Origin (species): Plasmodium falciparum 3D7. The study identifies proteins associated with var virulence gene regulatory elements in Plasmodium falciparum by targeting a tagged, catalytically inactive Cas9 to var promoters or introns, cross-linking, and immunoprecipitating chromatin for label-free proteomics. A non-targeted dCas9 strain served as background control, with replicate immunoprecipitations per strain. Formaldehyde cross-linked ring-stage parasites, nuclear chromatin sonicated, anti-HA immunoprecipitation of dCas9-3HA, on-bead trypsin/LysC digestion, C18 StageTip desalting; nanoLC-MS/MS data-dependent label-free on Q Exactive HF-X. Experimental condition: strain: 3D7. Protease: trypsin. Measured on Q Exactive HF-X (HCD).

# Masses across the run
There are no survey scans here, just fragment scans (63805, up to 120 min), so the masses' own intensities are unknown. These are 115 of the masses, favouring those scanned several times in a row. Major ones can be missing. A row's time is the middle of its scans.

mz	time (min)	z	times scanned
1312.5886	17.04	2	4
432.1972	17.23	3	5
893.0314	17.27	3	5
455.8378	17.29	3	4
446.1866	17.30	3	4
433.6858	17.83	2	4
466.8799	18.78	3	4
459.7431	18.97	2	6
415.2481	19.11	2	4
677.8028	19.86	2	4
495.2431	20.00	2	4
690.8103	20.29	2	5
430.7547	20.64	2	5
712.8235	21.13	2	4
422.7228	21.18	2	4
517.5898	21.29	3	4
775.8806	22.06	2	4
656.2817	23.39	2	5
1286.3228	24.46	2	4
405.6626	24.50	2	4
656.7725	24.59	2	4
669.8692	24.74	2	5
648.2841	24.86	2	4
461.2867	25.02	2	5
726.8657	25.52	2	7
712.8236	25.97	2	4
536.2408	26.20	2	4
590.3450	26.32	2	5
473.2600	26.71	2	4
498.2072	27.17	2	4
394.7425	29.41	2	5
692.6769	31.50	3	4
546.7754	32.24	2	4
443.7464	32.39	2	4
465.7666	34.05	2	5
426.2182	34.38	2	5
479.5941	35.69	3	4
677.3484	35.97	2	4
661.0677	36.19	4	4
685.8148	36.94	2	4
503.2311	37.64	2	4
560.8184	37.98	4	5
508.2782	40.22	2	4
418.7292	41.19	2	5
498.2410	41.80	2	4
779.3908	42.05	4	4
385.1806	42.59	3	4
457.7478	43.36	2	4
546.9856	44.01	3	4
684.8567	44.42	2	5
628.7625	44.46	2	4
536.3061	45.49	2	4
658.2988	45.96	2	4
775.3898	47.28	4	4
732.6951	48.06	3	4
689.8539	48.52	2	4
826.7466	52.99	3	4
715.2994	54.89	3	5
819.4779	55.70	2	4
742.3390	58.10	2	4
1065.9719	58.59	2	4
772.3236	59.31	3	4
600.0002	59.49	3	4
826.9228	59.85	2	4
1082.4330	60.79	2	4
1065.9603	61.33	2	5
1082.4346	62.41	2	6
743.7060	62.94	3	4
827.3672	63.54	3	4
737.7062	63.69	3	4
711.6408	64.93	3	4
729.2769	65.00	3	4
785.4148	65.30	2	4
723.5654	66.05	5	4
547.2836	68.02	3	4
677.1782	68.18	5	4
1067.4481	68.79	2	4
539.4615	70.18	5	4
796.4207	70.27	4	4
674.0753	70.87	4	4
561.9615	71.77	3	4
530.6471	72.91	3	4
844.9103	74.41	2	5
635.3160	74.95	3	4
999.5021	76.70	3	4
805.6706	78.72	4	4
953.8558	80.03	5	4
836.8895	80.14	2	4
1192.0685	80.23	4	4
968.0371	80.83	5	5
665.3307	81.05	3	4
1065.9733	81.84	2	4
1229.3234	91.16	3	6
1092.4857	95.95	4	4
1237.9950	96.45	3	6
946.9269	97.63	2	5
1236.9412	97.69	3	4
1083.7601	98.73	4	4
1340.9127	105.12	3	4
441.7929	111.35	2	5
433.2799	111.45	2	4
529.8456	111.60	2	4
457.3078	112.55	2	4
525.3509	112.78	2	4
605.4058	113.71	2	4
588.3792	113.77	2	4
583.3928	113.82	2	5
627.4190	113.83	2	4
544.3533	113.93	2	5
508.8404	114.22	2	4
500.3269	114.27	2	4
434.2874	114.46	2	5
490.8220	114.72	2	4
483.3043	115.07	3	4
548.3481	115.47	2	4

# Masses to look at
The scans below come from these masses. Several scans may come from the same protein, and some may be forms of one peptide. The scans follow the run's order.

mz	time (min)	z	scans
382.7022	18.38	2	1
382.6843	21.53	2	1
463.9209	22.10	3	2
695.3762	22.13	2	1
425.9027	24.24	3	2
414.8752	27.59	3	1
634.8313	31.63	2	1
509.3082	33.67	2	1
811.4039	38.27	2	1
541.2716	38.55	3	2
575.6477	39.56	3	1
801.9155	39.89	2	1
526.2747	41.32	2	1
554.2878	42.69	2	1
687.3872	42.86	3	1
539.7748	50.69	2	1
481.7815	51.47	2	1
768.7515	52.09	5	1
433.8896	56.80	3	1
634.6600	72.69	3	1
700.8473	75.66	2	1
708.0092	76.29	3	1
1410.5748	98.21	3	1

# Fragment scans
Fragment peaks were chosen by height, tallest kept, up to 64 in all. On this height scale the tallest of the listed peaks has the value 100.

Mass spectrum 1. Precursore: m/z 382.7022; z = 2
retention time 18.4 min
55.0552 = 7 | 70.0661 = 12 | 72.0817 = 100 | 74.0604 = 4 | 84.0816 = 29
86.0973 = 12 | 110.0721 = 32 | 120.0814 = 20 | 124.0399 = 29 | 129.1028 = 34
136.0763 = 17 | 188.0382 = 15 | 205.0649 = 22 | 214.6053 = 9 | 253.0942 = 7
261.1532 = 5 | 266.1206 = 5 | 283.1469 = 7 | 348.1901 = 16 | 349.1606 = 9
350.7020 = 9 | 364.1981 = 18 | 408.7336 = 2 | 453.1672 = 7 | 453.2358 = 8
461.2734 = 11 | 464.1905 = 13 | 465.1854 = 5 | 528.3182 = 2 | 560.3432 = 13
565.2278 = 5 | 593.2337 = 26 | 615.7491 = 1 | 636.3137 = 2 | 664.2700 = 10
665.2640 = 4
Matched peaks: y2 (261.15), y3 (348.19), y4 (461.27), y5 (560.34), b2 (205.06), y1-H2O (129.10), parent-CH4SO(2+) (350.70), Imm-V (72.08), Imm-K-NH3 (84.08), Imm-L/I (86.10)
Best candidate: GM[Oxidation]VISNK
Reliability: 0.99

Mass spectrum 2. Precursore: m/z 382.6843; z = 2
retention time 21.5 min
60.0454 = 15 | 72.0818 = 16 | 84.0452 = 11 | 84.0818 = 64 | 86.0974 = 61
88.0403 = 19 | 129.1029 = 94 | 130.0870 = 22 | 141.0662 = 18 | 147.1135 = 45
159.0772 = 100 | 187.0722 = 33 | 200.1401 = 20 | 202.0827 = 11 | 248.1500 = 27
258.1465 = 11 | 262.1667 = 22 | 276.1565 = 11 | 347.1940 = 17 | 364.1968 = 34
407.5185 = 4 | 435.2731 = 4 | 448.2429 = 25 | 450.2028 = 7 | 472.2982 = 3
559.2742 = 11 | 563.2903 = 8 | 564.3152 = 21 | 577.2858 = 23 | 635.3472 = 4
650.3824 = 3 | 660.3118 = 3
Matched peaks: y1 (147.11), y4 (450.20), y5 (563.29), b2 (202.08), y1-H2O (129.10), y1-NH3 (130.09), y6-NH3 (660.31), a1 (60.05), Imm-K-NH3 (84.08), Imm-L/I (86.10), Imm-D (88.04)
Best candidate: SNIDGMK
Reliability: 0.90

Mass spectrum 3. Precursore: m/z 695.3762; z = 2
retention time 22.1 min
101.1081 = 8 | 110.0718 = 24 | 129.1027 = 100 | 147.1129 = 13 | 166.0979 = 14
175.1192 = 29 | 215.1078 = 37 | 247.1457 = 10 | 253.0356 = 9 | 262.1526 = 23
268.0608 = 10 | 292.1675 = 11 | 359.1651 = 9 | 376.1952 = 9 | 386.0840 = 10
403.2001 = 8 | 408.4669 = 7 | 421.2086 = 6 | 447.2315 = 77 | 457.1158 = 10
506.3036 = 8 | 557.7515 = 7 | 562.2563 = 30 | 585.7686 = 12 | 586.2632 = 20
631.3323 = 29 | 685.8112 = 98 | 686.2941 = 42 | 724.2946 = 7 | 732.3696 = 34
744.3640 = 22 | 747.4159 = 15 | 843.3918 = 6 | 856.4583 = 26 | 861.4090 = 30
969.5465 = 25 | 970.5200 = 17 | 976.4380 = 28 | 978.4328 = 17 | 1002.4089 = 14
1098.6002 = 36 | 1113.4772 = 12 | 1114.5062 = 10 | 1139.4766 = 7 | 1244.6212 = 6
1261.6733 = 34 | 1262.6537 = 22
Matched peaks: y1 (147.11), y8 (856.46), y9 (969.55), y10 (1098.60), y11 (1261.67), y11(2+) (631.33), b2 (292.17), b3 (421.21), b6 (747.42), y1-H2O (129.10), y11-NH3 (1244.62), b3-H2O (403.20), a1 (101.11)
Best candidate: KYELGRPPSNTK
Reliability: 0.99

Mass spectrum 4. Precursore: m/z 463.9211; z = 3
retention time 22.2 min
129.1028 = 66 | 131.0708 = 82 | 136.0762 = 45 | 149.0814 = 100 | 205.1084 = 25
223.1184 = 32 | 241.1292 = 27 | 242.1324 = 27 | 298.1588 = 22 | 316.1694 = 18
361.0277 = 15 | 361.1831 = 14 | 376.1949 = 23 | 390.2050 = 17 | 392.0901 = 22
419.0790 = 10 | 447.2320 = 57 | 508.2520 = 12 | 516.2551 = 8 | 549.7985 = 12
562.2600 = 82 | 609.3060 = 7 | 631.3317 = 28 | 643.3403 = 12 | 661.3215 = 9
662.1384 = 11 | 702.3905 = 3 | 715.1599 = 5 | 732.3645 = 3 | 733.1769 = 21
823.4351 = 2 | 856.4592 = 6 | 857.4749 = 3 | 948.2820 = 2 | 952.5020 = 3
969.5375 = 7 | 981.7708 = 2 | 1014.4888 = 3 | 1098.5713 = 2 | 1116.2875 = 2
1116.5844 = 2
The same neutral mass as scan 3, at another charge and at about the same time. Recurring here: scan 3's y8, y9 and y11(2+).
Matched peaks: y6 (643.34), y8 (856.46), y9 (969.54), y10 (1098.57), y10(2+) (549.80), y11(2+) (631.33), y1-H2O (129.10), Imm-Y (136.08)
Best candidate: KYELGRPPSNTK
Reliability: 0.90

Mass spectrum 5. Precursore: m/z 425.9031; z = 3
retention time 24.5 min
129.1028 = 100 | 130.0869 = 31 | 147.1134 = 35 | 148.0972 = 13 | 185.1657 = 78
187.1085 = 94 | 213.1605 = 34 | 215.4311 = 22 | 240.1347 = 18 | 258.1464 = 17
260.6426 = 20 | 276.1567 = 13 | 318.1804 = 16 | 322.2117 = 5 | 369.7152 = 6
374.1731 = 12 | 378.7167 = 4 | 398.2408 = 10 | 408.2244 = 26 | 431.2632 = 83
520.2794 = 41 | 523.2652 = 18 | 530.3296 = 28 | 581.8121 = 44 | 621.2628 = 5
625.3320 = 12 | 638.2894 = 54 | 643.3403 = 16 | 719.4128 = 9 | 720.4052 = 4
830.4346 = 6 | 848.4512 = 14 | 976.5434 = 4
Matched peaks: y1 (147.11), y2 (276.16), y4 (520.28), y4(2+) (260.64), y6 (719.41), y7 (848.45), y8 (976.54), y10(2+) (581.81), b7(2+) (378.72), y1-H2O (129.10), y1-NH3 (130.09), y2-H2O (258.15), b7-H2O(2+) (369.72), internal-PFE (374.17)
Best candidate: LGEKEKAPFEK
Reliability: 0.99

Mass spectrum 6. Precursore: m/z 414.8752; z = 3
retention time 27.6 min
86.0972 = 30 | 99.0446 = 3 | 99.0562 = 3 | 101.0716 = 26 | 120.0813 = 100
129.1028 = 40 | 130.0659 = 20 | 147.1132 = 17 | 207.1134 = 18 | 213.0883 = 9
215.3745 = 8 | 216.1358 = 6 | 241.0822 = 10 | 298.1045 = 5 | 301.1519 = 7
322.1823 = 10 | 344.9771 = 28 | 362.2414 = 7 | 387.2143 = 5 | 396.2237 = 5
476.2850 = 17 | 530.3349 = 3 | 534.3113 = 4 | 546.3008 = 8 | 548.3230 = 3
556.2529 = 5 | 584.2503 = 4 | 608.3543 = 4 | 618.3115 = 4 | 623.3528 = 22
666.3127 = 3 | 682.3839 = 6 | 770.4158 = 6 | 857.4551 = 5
Matched peaks: y1 (147.11), y3 (362.24), y4 (476.29), y5 (623.35), y6 (770.42), y7 (857.46), y1-H2O (129.10), b2-NH3 (241.08), b3-NH3 (298.10), a1 (101.07), internal-SK (216.14), Imm-F (120.08)
Best candidate: QEGASFFNSKK
Reliability: 0.99

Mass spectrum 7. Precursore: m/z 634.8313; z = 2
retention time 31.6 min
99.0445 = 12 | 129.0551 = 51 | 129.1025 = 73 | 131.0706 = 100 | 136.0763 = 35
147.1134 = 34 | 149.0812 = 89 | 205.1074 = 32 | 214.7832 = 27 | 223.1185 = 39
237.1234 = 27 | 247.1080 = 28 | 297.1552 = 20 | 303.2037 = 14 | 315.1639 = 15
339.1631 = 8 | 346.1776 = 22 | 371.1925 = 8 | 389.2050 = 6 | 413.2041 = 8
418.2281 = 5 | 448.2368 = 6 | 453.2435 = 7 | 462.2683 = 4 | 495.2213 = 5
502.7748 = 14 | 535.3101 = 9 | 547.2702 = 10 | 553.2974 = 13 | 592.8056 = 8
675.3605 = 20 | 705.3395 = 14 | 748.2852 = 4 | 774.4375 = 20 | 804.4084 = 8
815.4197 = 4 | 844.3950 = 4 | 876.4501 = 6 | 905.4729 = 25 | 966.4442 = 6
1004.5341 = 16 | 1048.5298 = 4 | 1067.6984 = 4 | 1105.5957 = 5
Matched peaks: y1 (147.11), y3 (303.20), y4 (418.23), y5 (547.27), y6 (675.36), y7 (774.44), y8 (905.47), y8(2+) (453.24), y9 (1004.53), y9(2+) (502.77), y10 (1105.60), y10(2+) (553.30), b4 (495.22), b8 (966.44), y1-H2O (129.10), b2-H2O (247.11), b3-H2O (346.18), a2 (237.12), Imm-Y (136.08)
Best candidate: YTVMVKEDGVK
Reliability: 0.99

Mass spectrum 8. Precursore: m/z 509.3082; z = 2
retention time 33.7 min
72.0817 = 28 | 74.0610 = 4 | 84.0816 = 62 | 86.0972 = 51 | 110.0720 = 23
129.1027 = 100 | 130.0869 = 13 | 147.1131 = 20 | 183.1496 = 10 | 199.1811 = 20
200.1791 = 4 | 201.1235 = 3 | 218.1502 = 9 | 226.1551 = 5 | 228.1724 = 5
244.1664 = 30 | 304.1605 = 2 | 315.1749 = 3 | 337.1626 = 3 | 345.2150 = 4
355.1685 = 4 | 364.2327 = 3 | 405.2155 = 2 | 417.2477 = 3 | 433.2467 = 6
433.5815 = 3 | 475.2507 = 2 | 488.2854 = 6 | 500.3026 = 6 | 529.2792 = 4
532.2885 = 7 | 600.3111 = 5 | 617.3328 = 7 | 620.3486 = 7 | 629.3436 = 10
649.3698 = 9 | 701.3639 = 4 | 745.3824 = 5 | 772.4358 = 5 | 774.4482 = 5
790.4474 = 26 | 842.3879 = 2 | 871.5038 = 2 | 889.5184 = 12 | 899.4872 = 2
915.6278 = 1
Matched peaks: y1 (147.11), y2 (244.17), y3 (345.22), y6 (620.35), y8 (790.45), y9 (889.52), b2 (228.17), b8 (774.45), b9 (871.50), y1-H2O (129.10), y1-NH3 (130.09), y2-H2O (226.16), y8-H2O (772.44), a2 (200.18), parent-H2O(2+) (500.30), Imm-V (72.08), Imm-T (74.06), Imm-K-NH3 (84.08), Imm-L/I (86.10)
Best candidate: KVGLGFATPK
Reliability: 0.99

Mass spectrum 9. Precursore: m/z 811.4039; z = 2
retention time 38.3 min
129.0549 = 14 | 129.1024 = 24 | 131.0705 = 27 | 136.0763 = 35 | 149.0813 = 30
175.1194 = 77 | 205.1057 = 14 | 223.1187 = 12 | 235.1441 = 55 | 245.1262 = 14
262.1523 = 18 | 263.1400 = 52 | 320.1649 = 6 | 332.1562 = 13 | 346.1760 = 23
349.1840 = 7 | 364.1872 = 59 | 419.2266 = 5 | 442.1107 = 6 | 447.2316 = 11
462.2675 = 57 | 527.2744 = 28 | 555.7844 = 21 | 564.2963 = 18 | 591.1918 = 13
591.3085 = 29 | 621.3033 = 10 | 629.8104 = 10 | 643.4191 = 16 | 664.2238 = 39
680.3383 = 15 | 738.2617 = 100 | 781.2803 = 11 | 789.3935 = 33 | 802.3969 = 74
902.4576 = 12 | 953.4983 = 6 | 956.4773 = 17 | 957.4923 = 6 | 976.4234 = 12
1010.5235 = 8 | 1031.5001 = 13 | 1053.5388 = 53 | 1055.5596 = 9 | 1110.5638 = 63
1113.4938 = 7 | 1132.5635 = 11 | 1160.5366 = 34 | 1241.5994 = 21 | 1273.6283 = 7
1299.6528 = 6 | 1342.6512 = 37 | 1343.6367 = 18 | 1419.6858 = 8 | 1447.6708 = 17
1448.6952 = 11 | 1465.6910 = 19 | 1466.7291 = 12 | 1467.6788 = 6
Matched peaks: y1 (175.12), y2 (262.15), y3 (349.18), y4 (462.27), y5 (591.31), y10(2+) (564.30), y11(2+) (629.81), y12(2+) (680.34), b2 (263.14), b3 (364.19), b8 (902.46), b9 (1031.50), b10 (1160.54), b11 (1273.63), y3-NH3 (332.16), y8-NH3 (956.48), y9-NH3 (1053.54), y9-NH3(2+) (527.27), y10-NH3 (1110.56), y10-NH3(2+) (555.78), y11-NH3 (1241.60), y11-NH3(2+) (621.30), b2-H2O (245.13), b3-H2O (346.18), b12-H2O (1342.65), b12-NH3 (1343.64), a2 (235.14), parent-H2O(2+) (802.40), Imm-Y (136.08)
Best candidate: VYTMGPPREELSSR
Reliability: 0.99

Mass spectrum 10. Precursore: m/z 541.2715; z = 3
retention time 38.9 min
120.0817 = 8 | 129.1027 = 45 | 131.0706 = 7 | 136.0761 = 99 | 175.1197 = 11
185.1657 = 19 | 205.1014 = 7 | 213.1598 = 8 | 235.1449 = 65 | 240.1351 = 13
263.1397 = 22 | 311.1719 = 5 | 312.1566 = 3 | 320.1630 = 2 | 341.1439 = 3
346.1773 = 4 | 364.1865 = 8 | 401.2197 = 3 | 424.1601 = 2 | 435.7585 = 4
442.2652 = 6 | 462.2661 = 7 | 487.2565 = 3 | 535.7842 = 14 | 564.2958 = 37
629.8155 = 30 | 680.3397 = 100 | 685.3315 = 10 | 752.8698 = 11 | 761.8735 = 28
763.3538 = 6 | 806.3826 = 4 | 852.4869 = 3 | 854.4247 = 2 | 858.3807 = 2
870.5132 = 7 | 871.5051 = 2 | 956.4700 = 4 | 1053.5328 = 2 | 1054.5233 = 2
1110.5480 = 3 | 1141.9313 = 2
The same neutral mass as scan 9, in a different charge state. The peaks in common include that scan's b2, b3, y1, y4, y10(2+), y11(2+) and y12(2+).
Matched peaks: y1 (175.12), y4 (462.27), y8(2+) (487.26), y9(2+) (535.78), y10(2+) (564.30), y11(2+) (629.82), y12(2+) (680.34), y13(2+) (761.87), b2 (263.14), b3 (364.19), y9-NH3 (1053.53), y10-NH3 (1110.55), y13-H2O(2+) (752.87), b3-H2O (346.18), a2 (235.14), Imm-Y (136.08)
Best candidate: VYTMGPPREELSSR
Reliability: 0.99

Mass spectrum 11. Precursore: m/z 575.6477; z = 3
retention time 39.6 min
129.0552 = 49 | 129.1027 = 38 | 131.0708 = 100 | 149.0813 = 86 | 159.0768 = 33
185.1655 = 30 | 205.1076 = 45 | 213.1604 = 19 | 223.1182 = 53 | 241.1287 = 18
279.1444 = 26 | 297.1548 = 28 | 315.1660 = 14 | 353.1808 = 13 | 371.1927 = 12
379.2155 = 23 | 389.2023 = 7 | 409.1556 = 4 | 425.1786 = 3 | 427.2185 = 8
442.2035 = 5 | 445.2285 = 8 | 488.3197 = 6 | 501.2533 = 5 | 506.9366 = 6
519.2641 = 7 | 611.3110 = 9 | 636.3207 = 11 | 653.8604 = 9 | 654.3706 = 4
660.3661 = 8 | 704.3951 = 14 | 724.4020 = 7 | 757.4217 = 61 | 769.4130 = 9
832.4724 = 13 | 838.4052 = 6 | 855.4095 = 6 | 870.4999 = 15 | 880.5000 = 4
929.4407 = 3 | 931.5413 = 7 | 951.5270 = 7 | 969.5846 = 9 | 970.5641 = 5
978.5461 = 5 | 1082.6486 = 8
Matched peaks: y4 (488.32), y6 (660.37), y7 (757.42), y7(2+) (379.22), y8 (870.50), y9 (969.58), y10 (1082.65), y1-H2O (129.10), b8-NH3 (838.41)
Best candidate: SNNNNVLVLPGDKNVK
Reliability: 0.90

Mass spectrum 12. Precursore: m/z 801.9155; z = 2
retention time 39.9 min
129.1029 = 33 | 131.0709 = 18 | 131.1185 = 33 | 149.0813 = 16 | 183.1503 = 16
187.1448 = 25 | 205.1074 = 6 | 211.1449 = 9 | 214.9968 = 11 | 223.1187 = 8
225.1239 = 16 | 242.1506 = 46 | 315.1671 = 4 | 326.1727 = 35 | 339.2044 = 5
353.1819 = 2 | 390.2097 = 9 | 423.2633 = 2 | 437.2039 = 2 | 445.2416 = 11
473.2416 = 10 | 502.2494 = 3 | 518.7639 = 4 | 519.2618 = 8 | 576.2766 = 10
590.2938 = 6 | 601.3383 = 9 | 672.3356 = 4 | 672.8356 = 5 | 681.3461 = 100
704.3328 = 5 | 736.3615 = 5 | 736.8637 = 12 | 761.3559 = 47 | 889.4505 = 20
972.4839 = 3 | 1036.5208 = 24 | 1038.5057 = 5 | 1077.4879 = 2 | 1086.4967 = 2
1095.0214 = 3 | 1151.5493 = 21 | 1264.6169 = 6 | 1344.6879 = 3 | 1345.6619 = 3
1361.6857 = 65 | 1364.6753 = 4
Matched peaks: y3 (390.21), y5 (590.29), y6 (704.33), y7 (761.36), y8 (889.45), y9 (1036.52), y9(2+) (518.76), y10 (1151.55), y10(2+) (576.28), y12 (1361.69), y12(2+) (681.35), b2 (242.15), b3 (339.20), y12-H2O(2+) (672.34), y12-NH3(2+) (672.84), y13-NH3(2+) (736.86), b2-NH3 (225.12), internal-PL-CO (183.15), internal-PL (211.14), internal-PLD (326.17), internal-PLDF (473.24), internal-PLDFK (601.34)
Best candidate: LQPLDFKGNAEQSR
Reliability: 0.99

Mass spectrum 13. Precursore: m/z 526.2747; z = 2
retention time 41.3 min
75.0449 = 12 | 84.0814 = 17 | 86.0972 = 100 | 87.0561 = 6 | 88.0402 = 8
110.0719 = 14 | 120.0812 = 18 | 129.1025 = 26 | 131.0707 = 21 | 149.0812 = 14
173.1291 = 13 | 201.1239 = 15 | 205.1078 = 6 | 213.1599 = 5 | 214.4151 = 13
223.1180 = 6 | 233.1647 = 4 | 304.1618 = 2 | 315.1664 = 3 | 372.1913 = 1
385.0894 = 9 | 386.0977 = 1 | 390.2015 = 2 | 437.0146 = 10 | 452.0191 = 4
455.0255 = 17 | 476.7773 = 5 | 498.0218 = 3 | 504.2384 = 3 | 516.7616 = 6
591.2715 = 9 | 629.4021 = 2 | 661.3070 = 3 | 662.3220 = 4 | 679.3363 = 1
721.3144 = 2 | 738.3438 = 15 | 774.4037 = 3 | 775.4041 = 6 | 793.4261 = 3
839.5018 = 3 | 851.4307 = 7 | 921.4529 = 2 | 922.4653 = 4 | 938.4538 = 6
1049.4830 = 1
Matched peaks: y3 (390.20), y4 (504.24), y5 (591.27), y6 (738.34), y7 (851.43), y8 (938.45), b2 (201.12), y1-H2O (129.10), y3-H2O (372.19), y6-NH3 (721.31), a2 (173.13), Imm-K-NH3 (84.08), Imm-L/I (86.10), Imm-N (87.06), Imm-F (120.08)
Best candidate: ISIFSNNEK
Reliability: 0.99

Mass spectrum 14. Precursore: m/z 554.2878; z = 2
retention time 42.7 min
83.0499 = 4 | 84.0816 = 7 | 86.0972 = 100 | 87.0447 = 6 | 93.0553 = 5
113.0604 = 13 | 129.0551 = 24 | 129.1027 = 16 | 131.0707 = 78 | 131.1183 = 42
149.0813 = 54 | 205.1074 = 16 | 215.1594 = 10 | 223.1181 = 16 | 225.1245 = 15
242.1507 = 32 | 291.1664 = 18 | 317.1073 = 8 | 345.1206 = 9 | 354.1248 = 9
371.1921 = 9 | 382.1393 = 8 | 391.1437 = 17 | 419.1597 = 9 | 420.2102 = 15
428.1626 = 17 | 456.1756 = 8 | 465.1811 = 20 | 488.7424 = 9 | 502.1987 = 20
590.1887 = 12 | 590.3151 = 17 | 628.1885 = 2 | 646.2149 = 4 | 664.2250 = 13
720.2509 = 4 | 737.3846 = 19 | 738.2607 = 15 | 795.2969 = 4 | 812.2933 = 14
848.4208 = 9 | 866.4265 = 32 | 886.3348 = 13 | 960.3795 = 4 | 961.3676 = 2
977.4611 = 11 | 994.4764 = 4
Matched peaks: y3 (291.17), y4 (420.21), y6 (590.32), y7 (737.38), y8 (866.43), y9 (994.48), b2 (242.15), b3 (371.19), y1-H2O (129.10), y8-H2O (848.42), y9-NH3 (977.46), y9-H2O(2+) (488.74), b2-NH3 (225.12), Imm-K-NH3 (84.08), Imm-L/I (86.10)
Best candidate: LQEFGIEGSK
Reliability: 0.99

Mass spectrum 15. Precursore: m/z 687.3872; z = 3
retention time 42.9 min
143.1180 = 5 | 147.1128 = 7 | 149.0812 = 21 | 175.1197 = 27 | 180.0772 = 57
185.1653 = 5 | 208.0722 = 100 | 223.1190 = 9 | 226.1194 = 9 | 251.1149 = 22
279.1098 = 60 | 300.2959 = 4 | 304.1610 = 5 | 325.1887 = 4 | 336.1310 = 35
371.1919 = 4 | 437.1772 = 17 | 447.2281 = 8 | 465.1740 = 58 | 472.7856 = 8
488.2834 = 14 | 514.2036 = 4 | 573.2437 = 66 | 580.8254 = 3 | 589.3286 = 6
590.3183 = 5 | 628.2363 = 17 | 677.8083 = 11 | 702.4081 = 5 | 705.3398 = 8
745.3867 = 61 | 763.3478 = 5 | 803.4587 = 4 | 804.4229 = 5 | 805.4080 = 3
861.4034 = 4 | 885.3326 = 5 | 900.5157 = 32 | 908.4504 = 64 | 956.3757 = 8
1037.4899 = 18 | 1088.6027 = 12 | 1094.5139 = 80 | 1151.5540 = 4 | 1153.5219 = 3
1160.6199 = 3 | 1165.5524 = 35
Matched peaks: y1 (175.12), y5 (589.33), y6 (702.41), y7 (803.46), y8 (900.52), y10 (1088.60), b10 (1160.62), b10(2+) (580.83)
Best candidate: YTRKVPQVSTPTLVEVSR
Reliability: 0.75

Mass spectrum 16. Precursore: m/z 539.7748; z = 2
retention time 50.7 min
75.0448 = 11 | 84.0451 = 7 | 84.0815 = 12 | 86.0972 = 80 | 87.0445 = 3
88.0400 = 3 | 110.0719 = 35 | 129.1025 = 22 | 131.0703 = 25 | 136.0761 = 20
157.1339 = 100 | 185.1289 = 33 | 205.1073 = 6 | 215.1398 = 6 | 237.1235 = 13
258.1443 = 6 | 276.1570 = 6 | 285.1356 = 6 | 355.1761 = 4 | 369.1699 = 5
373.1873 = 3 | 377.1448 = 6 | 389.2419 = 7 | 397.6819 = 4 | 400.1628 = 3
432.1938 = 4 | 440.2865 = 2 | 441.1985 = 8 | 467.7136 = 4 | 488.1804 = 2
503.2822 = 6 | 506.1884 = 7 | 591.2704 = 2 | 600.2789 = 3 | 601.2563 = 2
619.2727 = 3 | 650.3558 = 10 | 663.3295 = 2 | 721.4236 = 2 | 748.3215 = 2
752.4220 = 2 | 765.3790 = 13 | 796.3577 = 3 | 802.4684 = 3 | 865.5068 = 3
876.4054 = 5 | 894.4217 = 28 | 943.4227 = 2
Matched peaks: y2 (276.16), y3 (389.24), y4 (503.28), y5 (650.36), y6 (765.38), y7 (894.42), b2 (185.13), y1-H2O (129.10), y2-H2O (258.14), y7-H2O (876.41), a2 (157.13), internal-DFN (377.14), internal-EDFN (506.19), Imm-E-H2O (84.05), Imm-K-NH3 (84.08), Imm-L/I (86.10), Imm-D (88.04)
Best candidate: ALEDFNIEK
Reliability: 0.99

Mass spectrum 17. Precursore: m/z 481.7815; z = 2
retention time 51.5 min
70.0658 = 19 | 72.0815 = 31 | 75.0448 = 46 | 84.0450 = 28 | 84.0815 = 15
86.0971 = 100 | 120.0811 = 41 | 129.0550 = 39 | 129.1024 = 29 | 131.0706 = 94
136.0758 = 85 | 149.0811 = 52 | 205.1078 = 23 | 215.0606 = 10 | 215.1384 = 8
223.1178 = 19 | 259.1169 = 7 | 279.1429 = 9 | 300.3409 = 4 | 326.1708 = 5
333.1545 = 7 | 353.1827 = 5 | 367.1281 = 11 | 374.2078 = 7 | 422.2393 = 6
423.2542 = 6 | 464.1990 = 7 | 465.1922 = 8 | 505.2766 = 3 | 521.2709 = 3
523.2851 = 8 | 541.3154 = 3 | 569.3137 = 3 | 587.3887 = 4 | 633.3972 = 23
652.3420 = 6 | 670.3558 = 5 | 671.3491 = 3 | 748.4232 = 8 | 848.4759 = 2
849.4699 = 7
Matched peaks: y5 (633.40), y6 (748.42), y7 (849.47), b2 (215.14), y1-H2O (129.10), internal-DPL (326.17), internal-PLY (374.21), Imm-P (70.07), Imm-K-NH3 (84.08), Imm-L/I (86.10), Imm-Y (136.08)
Best candidate: LTDPLYIK
Reliability: 0.99

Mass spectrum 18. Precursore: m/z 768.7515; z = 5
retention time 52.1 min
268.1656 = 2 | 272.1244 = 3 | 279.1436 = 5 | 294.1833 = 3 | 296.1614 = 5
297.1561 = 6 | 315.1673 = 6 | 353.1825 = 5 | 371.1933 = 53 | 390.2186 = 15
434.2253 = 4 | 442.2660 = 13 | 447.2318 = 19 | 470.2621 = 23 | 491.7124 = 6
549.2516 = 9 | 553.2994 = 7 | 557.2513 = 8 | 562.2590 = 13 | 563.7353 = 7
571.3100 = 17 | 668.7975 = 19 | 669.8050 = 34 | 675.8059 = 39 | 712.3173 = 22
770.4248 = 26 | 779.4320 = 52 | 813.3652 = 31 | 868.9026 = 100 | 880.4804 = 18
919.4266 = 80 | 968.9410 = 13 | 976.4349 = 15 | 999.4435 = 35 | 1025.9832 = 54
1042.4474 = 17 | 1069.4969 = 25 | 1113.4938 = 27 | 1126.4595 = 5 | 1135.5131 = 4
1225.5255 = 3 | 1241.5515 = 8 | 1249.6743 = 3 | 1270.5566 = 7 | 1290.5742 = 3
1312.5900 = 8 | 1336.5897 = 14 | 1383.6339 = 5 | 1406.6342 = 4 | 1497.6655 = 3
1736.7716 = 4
Matched peaks: none
Best candidate: unassigned

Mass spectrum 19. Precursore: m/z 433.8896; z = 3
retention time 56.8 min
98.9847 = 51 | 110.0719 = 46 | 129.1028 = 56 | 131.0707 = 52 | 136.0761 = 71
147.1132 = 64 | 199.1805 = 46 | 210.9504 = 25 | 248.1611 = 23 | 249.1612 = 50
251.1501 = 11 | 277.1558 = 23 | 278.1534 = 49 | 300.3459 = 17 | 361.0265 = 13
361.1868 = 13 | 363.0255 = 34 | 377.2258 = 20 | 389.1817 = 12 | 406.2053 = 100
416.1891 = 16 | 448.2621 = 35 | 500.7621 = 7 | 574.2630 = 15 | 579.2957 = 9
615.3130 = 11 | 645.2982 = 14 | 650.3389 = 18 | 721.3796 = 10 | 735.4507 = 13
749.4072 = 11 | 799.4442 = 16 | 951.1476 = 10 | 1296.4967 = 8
Matched peaks: y1 (147.11), y2 (278.15), y3 (377.23), y4 (448.26), y5 (579.30), y6 (650.34), y7 (749.41), b7(2+) (361.19), y1-H2O (129.10), Imm-H (110.07)
Best candidate: NDALHVAMAVMK
Reliability: 0.99

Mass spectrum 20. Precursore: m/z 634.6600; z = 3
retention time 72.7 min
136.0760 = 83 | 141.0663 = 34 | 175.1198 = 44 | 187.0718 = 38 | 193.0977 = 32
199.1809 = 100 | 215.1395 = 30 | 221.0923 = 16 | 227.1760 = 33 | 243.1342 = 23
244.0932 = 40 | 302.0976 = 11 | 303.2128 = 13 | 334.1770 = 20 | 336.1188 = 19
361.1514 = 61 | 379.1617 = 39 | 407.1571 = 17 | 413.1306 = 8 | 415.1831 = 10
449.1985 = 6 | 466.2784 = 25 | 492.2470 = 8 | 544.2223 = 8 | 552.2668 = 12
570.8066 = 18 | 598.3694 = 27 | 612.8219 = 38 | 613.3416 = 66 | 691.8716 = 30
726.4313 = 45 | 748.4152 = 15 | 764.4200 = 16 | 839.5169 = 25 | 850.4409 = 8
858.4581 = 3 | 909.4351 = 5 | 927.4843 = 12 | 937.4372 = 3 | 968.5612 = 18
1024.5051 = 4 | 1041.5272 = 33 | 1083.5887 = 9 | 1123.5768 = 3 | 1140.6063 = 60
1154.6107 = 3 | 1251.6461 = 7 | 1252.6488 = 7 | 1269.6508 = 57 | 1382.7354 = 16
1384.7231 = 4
Matched peaks: y1 (175.12), y2 (303.21), y3 (466.28), y4 (613.34), y5 (726.43), y6 (839.52), y7 (968.56), y8 (1083.59), y9 (1140.61), y9(2+) (570.81), y10 (1269.65), y11 (1382.74), y11(2+) (691.87), y12(2+) (748.42), y14(2+) (858.46), b2 (187.07), b3 (244.09), b4 (407.16), y9-NH3 (1123.58), y10-H2O (1251.65), a4 (379.16), internal-GY-CO (193.10), internal-II-CO (199.18), internal-IE-CO (215.14), internal-GY (221.09), internal-II (227.18), internal-IE (243.13), internal-EGD (302.10), internal-GYI (334.18), internal-DGY (336.12), internal-IEGD (415.18), Imm-Y (136.08), y10-H2O isotope (1252.65)
Best candidate: ADGYIIEGDELLFYKR
Reliability: 0.99

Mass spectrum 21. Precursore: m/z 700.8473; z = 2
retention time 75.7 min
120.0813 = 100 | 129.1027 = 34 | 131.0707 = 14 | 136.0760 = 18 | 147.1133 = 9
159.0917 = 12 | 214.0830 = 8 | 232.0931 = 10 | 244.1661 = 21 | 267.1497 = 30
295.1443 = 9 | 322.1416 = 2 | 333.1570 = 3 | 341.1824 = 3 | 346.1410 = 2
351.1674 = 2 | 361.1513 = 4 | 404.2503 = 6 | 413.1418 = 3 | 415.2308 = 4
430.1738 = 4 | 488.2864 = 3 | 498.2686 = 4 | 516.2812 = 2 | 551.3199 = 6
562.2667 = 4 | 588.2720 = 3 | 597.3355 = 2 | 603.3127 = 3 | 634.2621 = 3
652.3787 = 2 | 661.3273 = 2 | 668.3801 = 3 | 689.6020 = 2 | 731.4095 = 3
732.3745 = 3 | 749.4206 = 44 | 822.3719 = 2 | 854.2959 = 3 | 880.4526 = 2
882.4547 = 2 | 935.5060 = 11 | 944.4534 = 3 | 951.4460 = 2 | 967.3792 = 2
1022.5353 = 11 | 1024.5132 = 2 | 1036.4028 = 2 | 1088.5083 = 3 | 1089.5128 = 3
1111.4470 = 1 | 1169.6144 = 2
Matched peaks: y1 (147.11), y4 (404.25), y5 (551.32), y7 (749.42), y8 (935.51), y9 (1022.54), y10 (1169.61), b3 (232.09), y1-H2O (129.10), y7-H2O (731.41), b3-H2O (214.08), b4-H2O (361.15), b6-H2O (634.26), internal-SFS (322.14), internal-PTFGI (516.28), internal-PTFGIS (603.31), Imm-F (120.08), Imm-W (159.09)
Best candidate: SGSFSWPTFGISK
Reliability: 0.99

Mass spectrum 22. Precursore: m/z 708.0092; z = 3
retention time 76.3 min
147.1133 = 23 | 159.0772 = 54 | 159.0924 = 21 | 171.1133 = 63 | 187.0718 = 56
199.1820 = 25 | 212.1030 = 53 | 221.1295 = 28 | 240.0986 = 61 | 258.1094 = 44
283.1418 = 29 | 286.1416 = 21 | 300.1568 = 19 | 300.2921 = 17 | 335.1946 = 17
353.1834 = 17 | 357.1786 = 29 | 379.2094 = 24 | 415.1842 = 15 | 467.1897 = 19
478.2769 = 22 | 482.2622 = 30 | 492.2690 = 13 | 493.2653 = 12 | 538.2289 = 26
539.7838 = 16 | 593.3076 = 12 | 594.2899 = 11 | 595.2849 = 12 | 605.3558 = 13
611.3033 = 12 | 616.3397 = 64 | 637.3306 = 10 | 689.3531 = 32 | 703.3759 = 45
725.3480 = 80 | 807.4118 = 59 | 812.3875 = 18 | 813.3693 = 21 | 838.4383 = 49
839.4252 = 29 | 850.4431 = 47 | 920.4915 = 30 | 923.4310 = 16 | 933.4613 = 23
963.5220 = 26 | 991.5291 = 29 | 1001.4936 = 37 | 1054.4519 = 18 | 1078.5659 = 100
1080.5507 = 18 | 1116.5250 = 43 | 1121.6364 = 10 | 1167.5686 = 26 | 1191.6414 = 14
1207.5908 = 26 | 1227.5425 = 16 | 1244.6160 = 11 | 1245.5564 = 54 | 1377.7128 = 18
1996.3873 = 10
Matched peaks: y5 (616.34), y6 (703.38), y7 (850.44), y8 (963.52), y8(2+) (482.26), y9 (1078.57), y9(2+) (539.78), y10 (1207.59), y12 (1377.71), y12(2+) (689.35), y14(2+) (812.39), b2 (258.11), y5-NH3(2+) (300.16), y10-H2O(2+) (595.28), b2-H2O (240.10), b3-H2O (353.18), internal-LQD (357.18), internal-GLED (415.18)
Best candidate: EQLQDMGLEDLFSPEKSR
Reliability: 0.99

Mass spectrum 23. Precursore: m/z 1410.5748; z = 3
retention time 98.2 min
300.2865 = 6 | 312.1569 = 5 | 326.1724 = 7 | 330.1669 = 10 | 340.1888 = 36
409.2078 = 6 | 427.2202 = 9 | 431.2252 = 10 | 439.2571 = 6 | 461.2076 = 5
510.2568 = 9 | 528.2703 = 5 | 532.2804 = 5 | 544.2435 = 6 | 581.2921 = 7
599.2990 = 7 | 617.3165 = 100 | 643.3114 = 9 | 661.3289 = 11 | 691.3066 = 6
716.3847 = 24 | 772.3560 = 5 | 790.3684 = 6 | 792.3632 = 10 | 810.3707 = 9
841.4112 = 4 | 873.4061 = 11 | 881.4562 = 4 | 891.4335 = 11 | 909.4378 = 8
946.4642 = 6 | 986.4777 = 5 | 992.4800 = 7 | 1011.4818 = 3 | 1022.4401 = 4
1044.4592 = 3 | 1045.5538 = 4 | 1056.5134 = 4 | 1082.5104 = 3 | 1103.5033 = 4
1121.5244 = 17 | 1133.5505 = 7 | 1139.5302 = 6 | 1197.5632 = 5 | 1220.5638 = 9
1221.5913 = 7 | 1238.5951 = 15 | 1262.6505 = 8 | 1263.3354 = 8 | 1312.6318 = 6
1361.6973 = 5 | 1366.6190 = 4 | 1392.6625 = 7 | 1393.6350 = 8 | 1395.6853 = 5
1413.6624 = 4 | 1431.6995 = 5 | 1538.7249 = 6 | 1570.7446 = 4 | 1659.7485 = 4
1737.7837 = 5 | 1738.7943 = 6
Matched peaks: none
Best candidate: unidentified

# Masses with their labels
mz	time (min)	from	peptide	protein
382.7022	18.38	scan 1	GM[Oxidation]VISNK	40S ribosomal protein S11, putative (O77381)
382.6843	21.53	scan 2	SNIDGMK	Armadillo-domain containing rhoptry protein (C0H4A5)
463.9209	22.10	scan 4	KYELGRPPSNTK	40S ribosomal protein S8 (Q8IM10)
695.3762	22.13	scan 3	KYELGRPPSNTK	40S ribosomal protein S8 (Q8IM10)
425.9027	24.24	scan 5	LGEKEKAPFEK	High mobility group protein B1 (Q8I616)
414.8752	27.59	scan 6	QEGASFFNSKK	40S ribosomal protein S11, putative (O77381)
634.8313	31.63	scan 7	YTVMVKEDGVK	Proliferation-associated protein 2g4, putative (Q8ILI2)
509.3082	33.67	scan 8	KVGLGFATPK	40S ribosomal protein S11, putative (O77381)
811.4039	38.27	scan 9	VYTMGPPREELSSR	-
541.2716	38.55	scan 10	VYTMGPPREELSSR	-
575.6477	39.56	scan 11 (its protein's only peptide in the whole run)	SNNNNVLVLPGDKNVK	PiT (rests on one peptide)
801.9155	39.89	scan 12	LQPLDFKGNAEQSR	SERPINC1 of Bos taurus, a contaminant
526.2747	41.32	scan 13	ISIFSNNEK	Rhomboid-like protease (Q8I433)
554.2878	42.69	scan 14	LQEFGIEGSK	Armadillo-domain containing rhoptry protein (C0H4A5)
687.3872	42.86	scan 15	YTRKVPQVSTPTLVEVSR (uncertain)	ALB of Bos taurus, a contaminant, if the peptide is right
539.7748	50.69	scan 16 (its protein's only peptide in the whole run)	ALEDFNIEK	V-type proton ATPase subunit E, putative (Q8I2H3) (rests on one peptide)
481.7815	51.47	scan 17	LTDPLYIK	Choline kinase (Q8IM71)
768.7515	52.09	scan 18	no label	-
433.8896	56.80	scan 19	NDALHVAMAVMK	Rhomboid-like protease (Q8I433)
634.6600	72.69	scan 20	ADGYIIEGDELLFYKR	40S ribosomal protein S8 (Q8IM10)
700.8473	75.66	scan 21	SGSFSWPTFGISK	40S ribosomal protein S8 (Q8IM10)
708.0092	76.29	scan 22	EQLQDMGLEDLFSPEKSR	SERPINC1 of Bos taurus, a contaminant
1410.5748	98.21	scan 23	no label	-

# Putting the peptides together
- Scans 1, 6 and 8: 3 peptides of 40S ribosomal protein S11, putative (PF3D7_0317600, O77381). These scans cover residues 16-26, 40-49 and 76-82 of its 161 residues.
- Scans 2 and 14: 2 peptides of Armadillo-domain containing rhoptry protein (PF3D7_0414900, C0H4A5). These scans cover residues 17-26 and 162-168 of its 275 residues.
- Scans 3, 4, 20 and 21: 3 peptides of 40S ribosomal protein S8 (PF3D7_1408600, Q8IM10). These scans cover residues 26-37, 62-74 and 195-210 of its 218 residues.
- Scans 12 and 22: 2 peptides of Antithrombin-III (SERPINC1, P41361, Bos taurus), a common contaminant. These scans cover residues 203-216 and 366-383 of its 465 residues.
- Scans 13 and 19: 2 peptides of Rhomboid-like protease (PF3D7_0506900, Q8I433). These scans cover residues 190-198 and 652-663 of its 759 residues.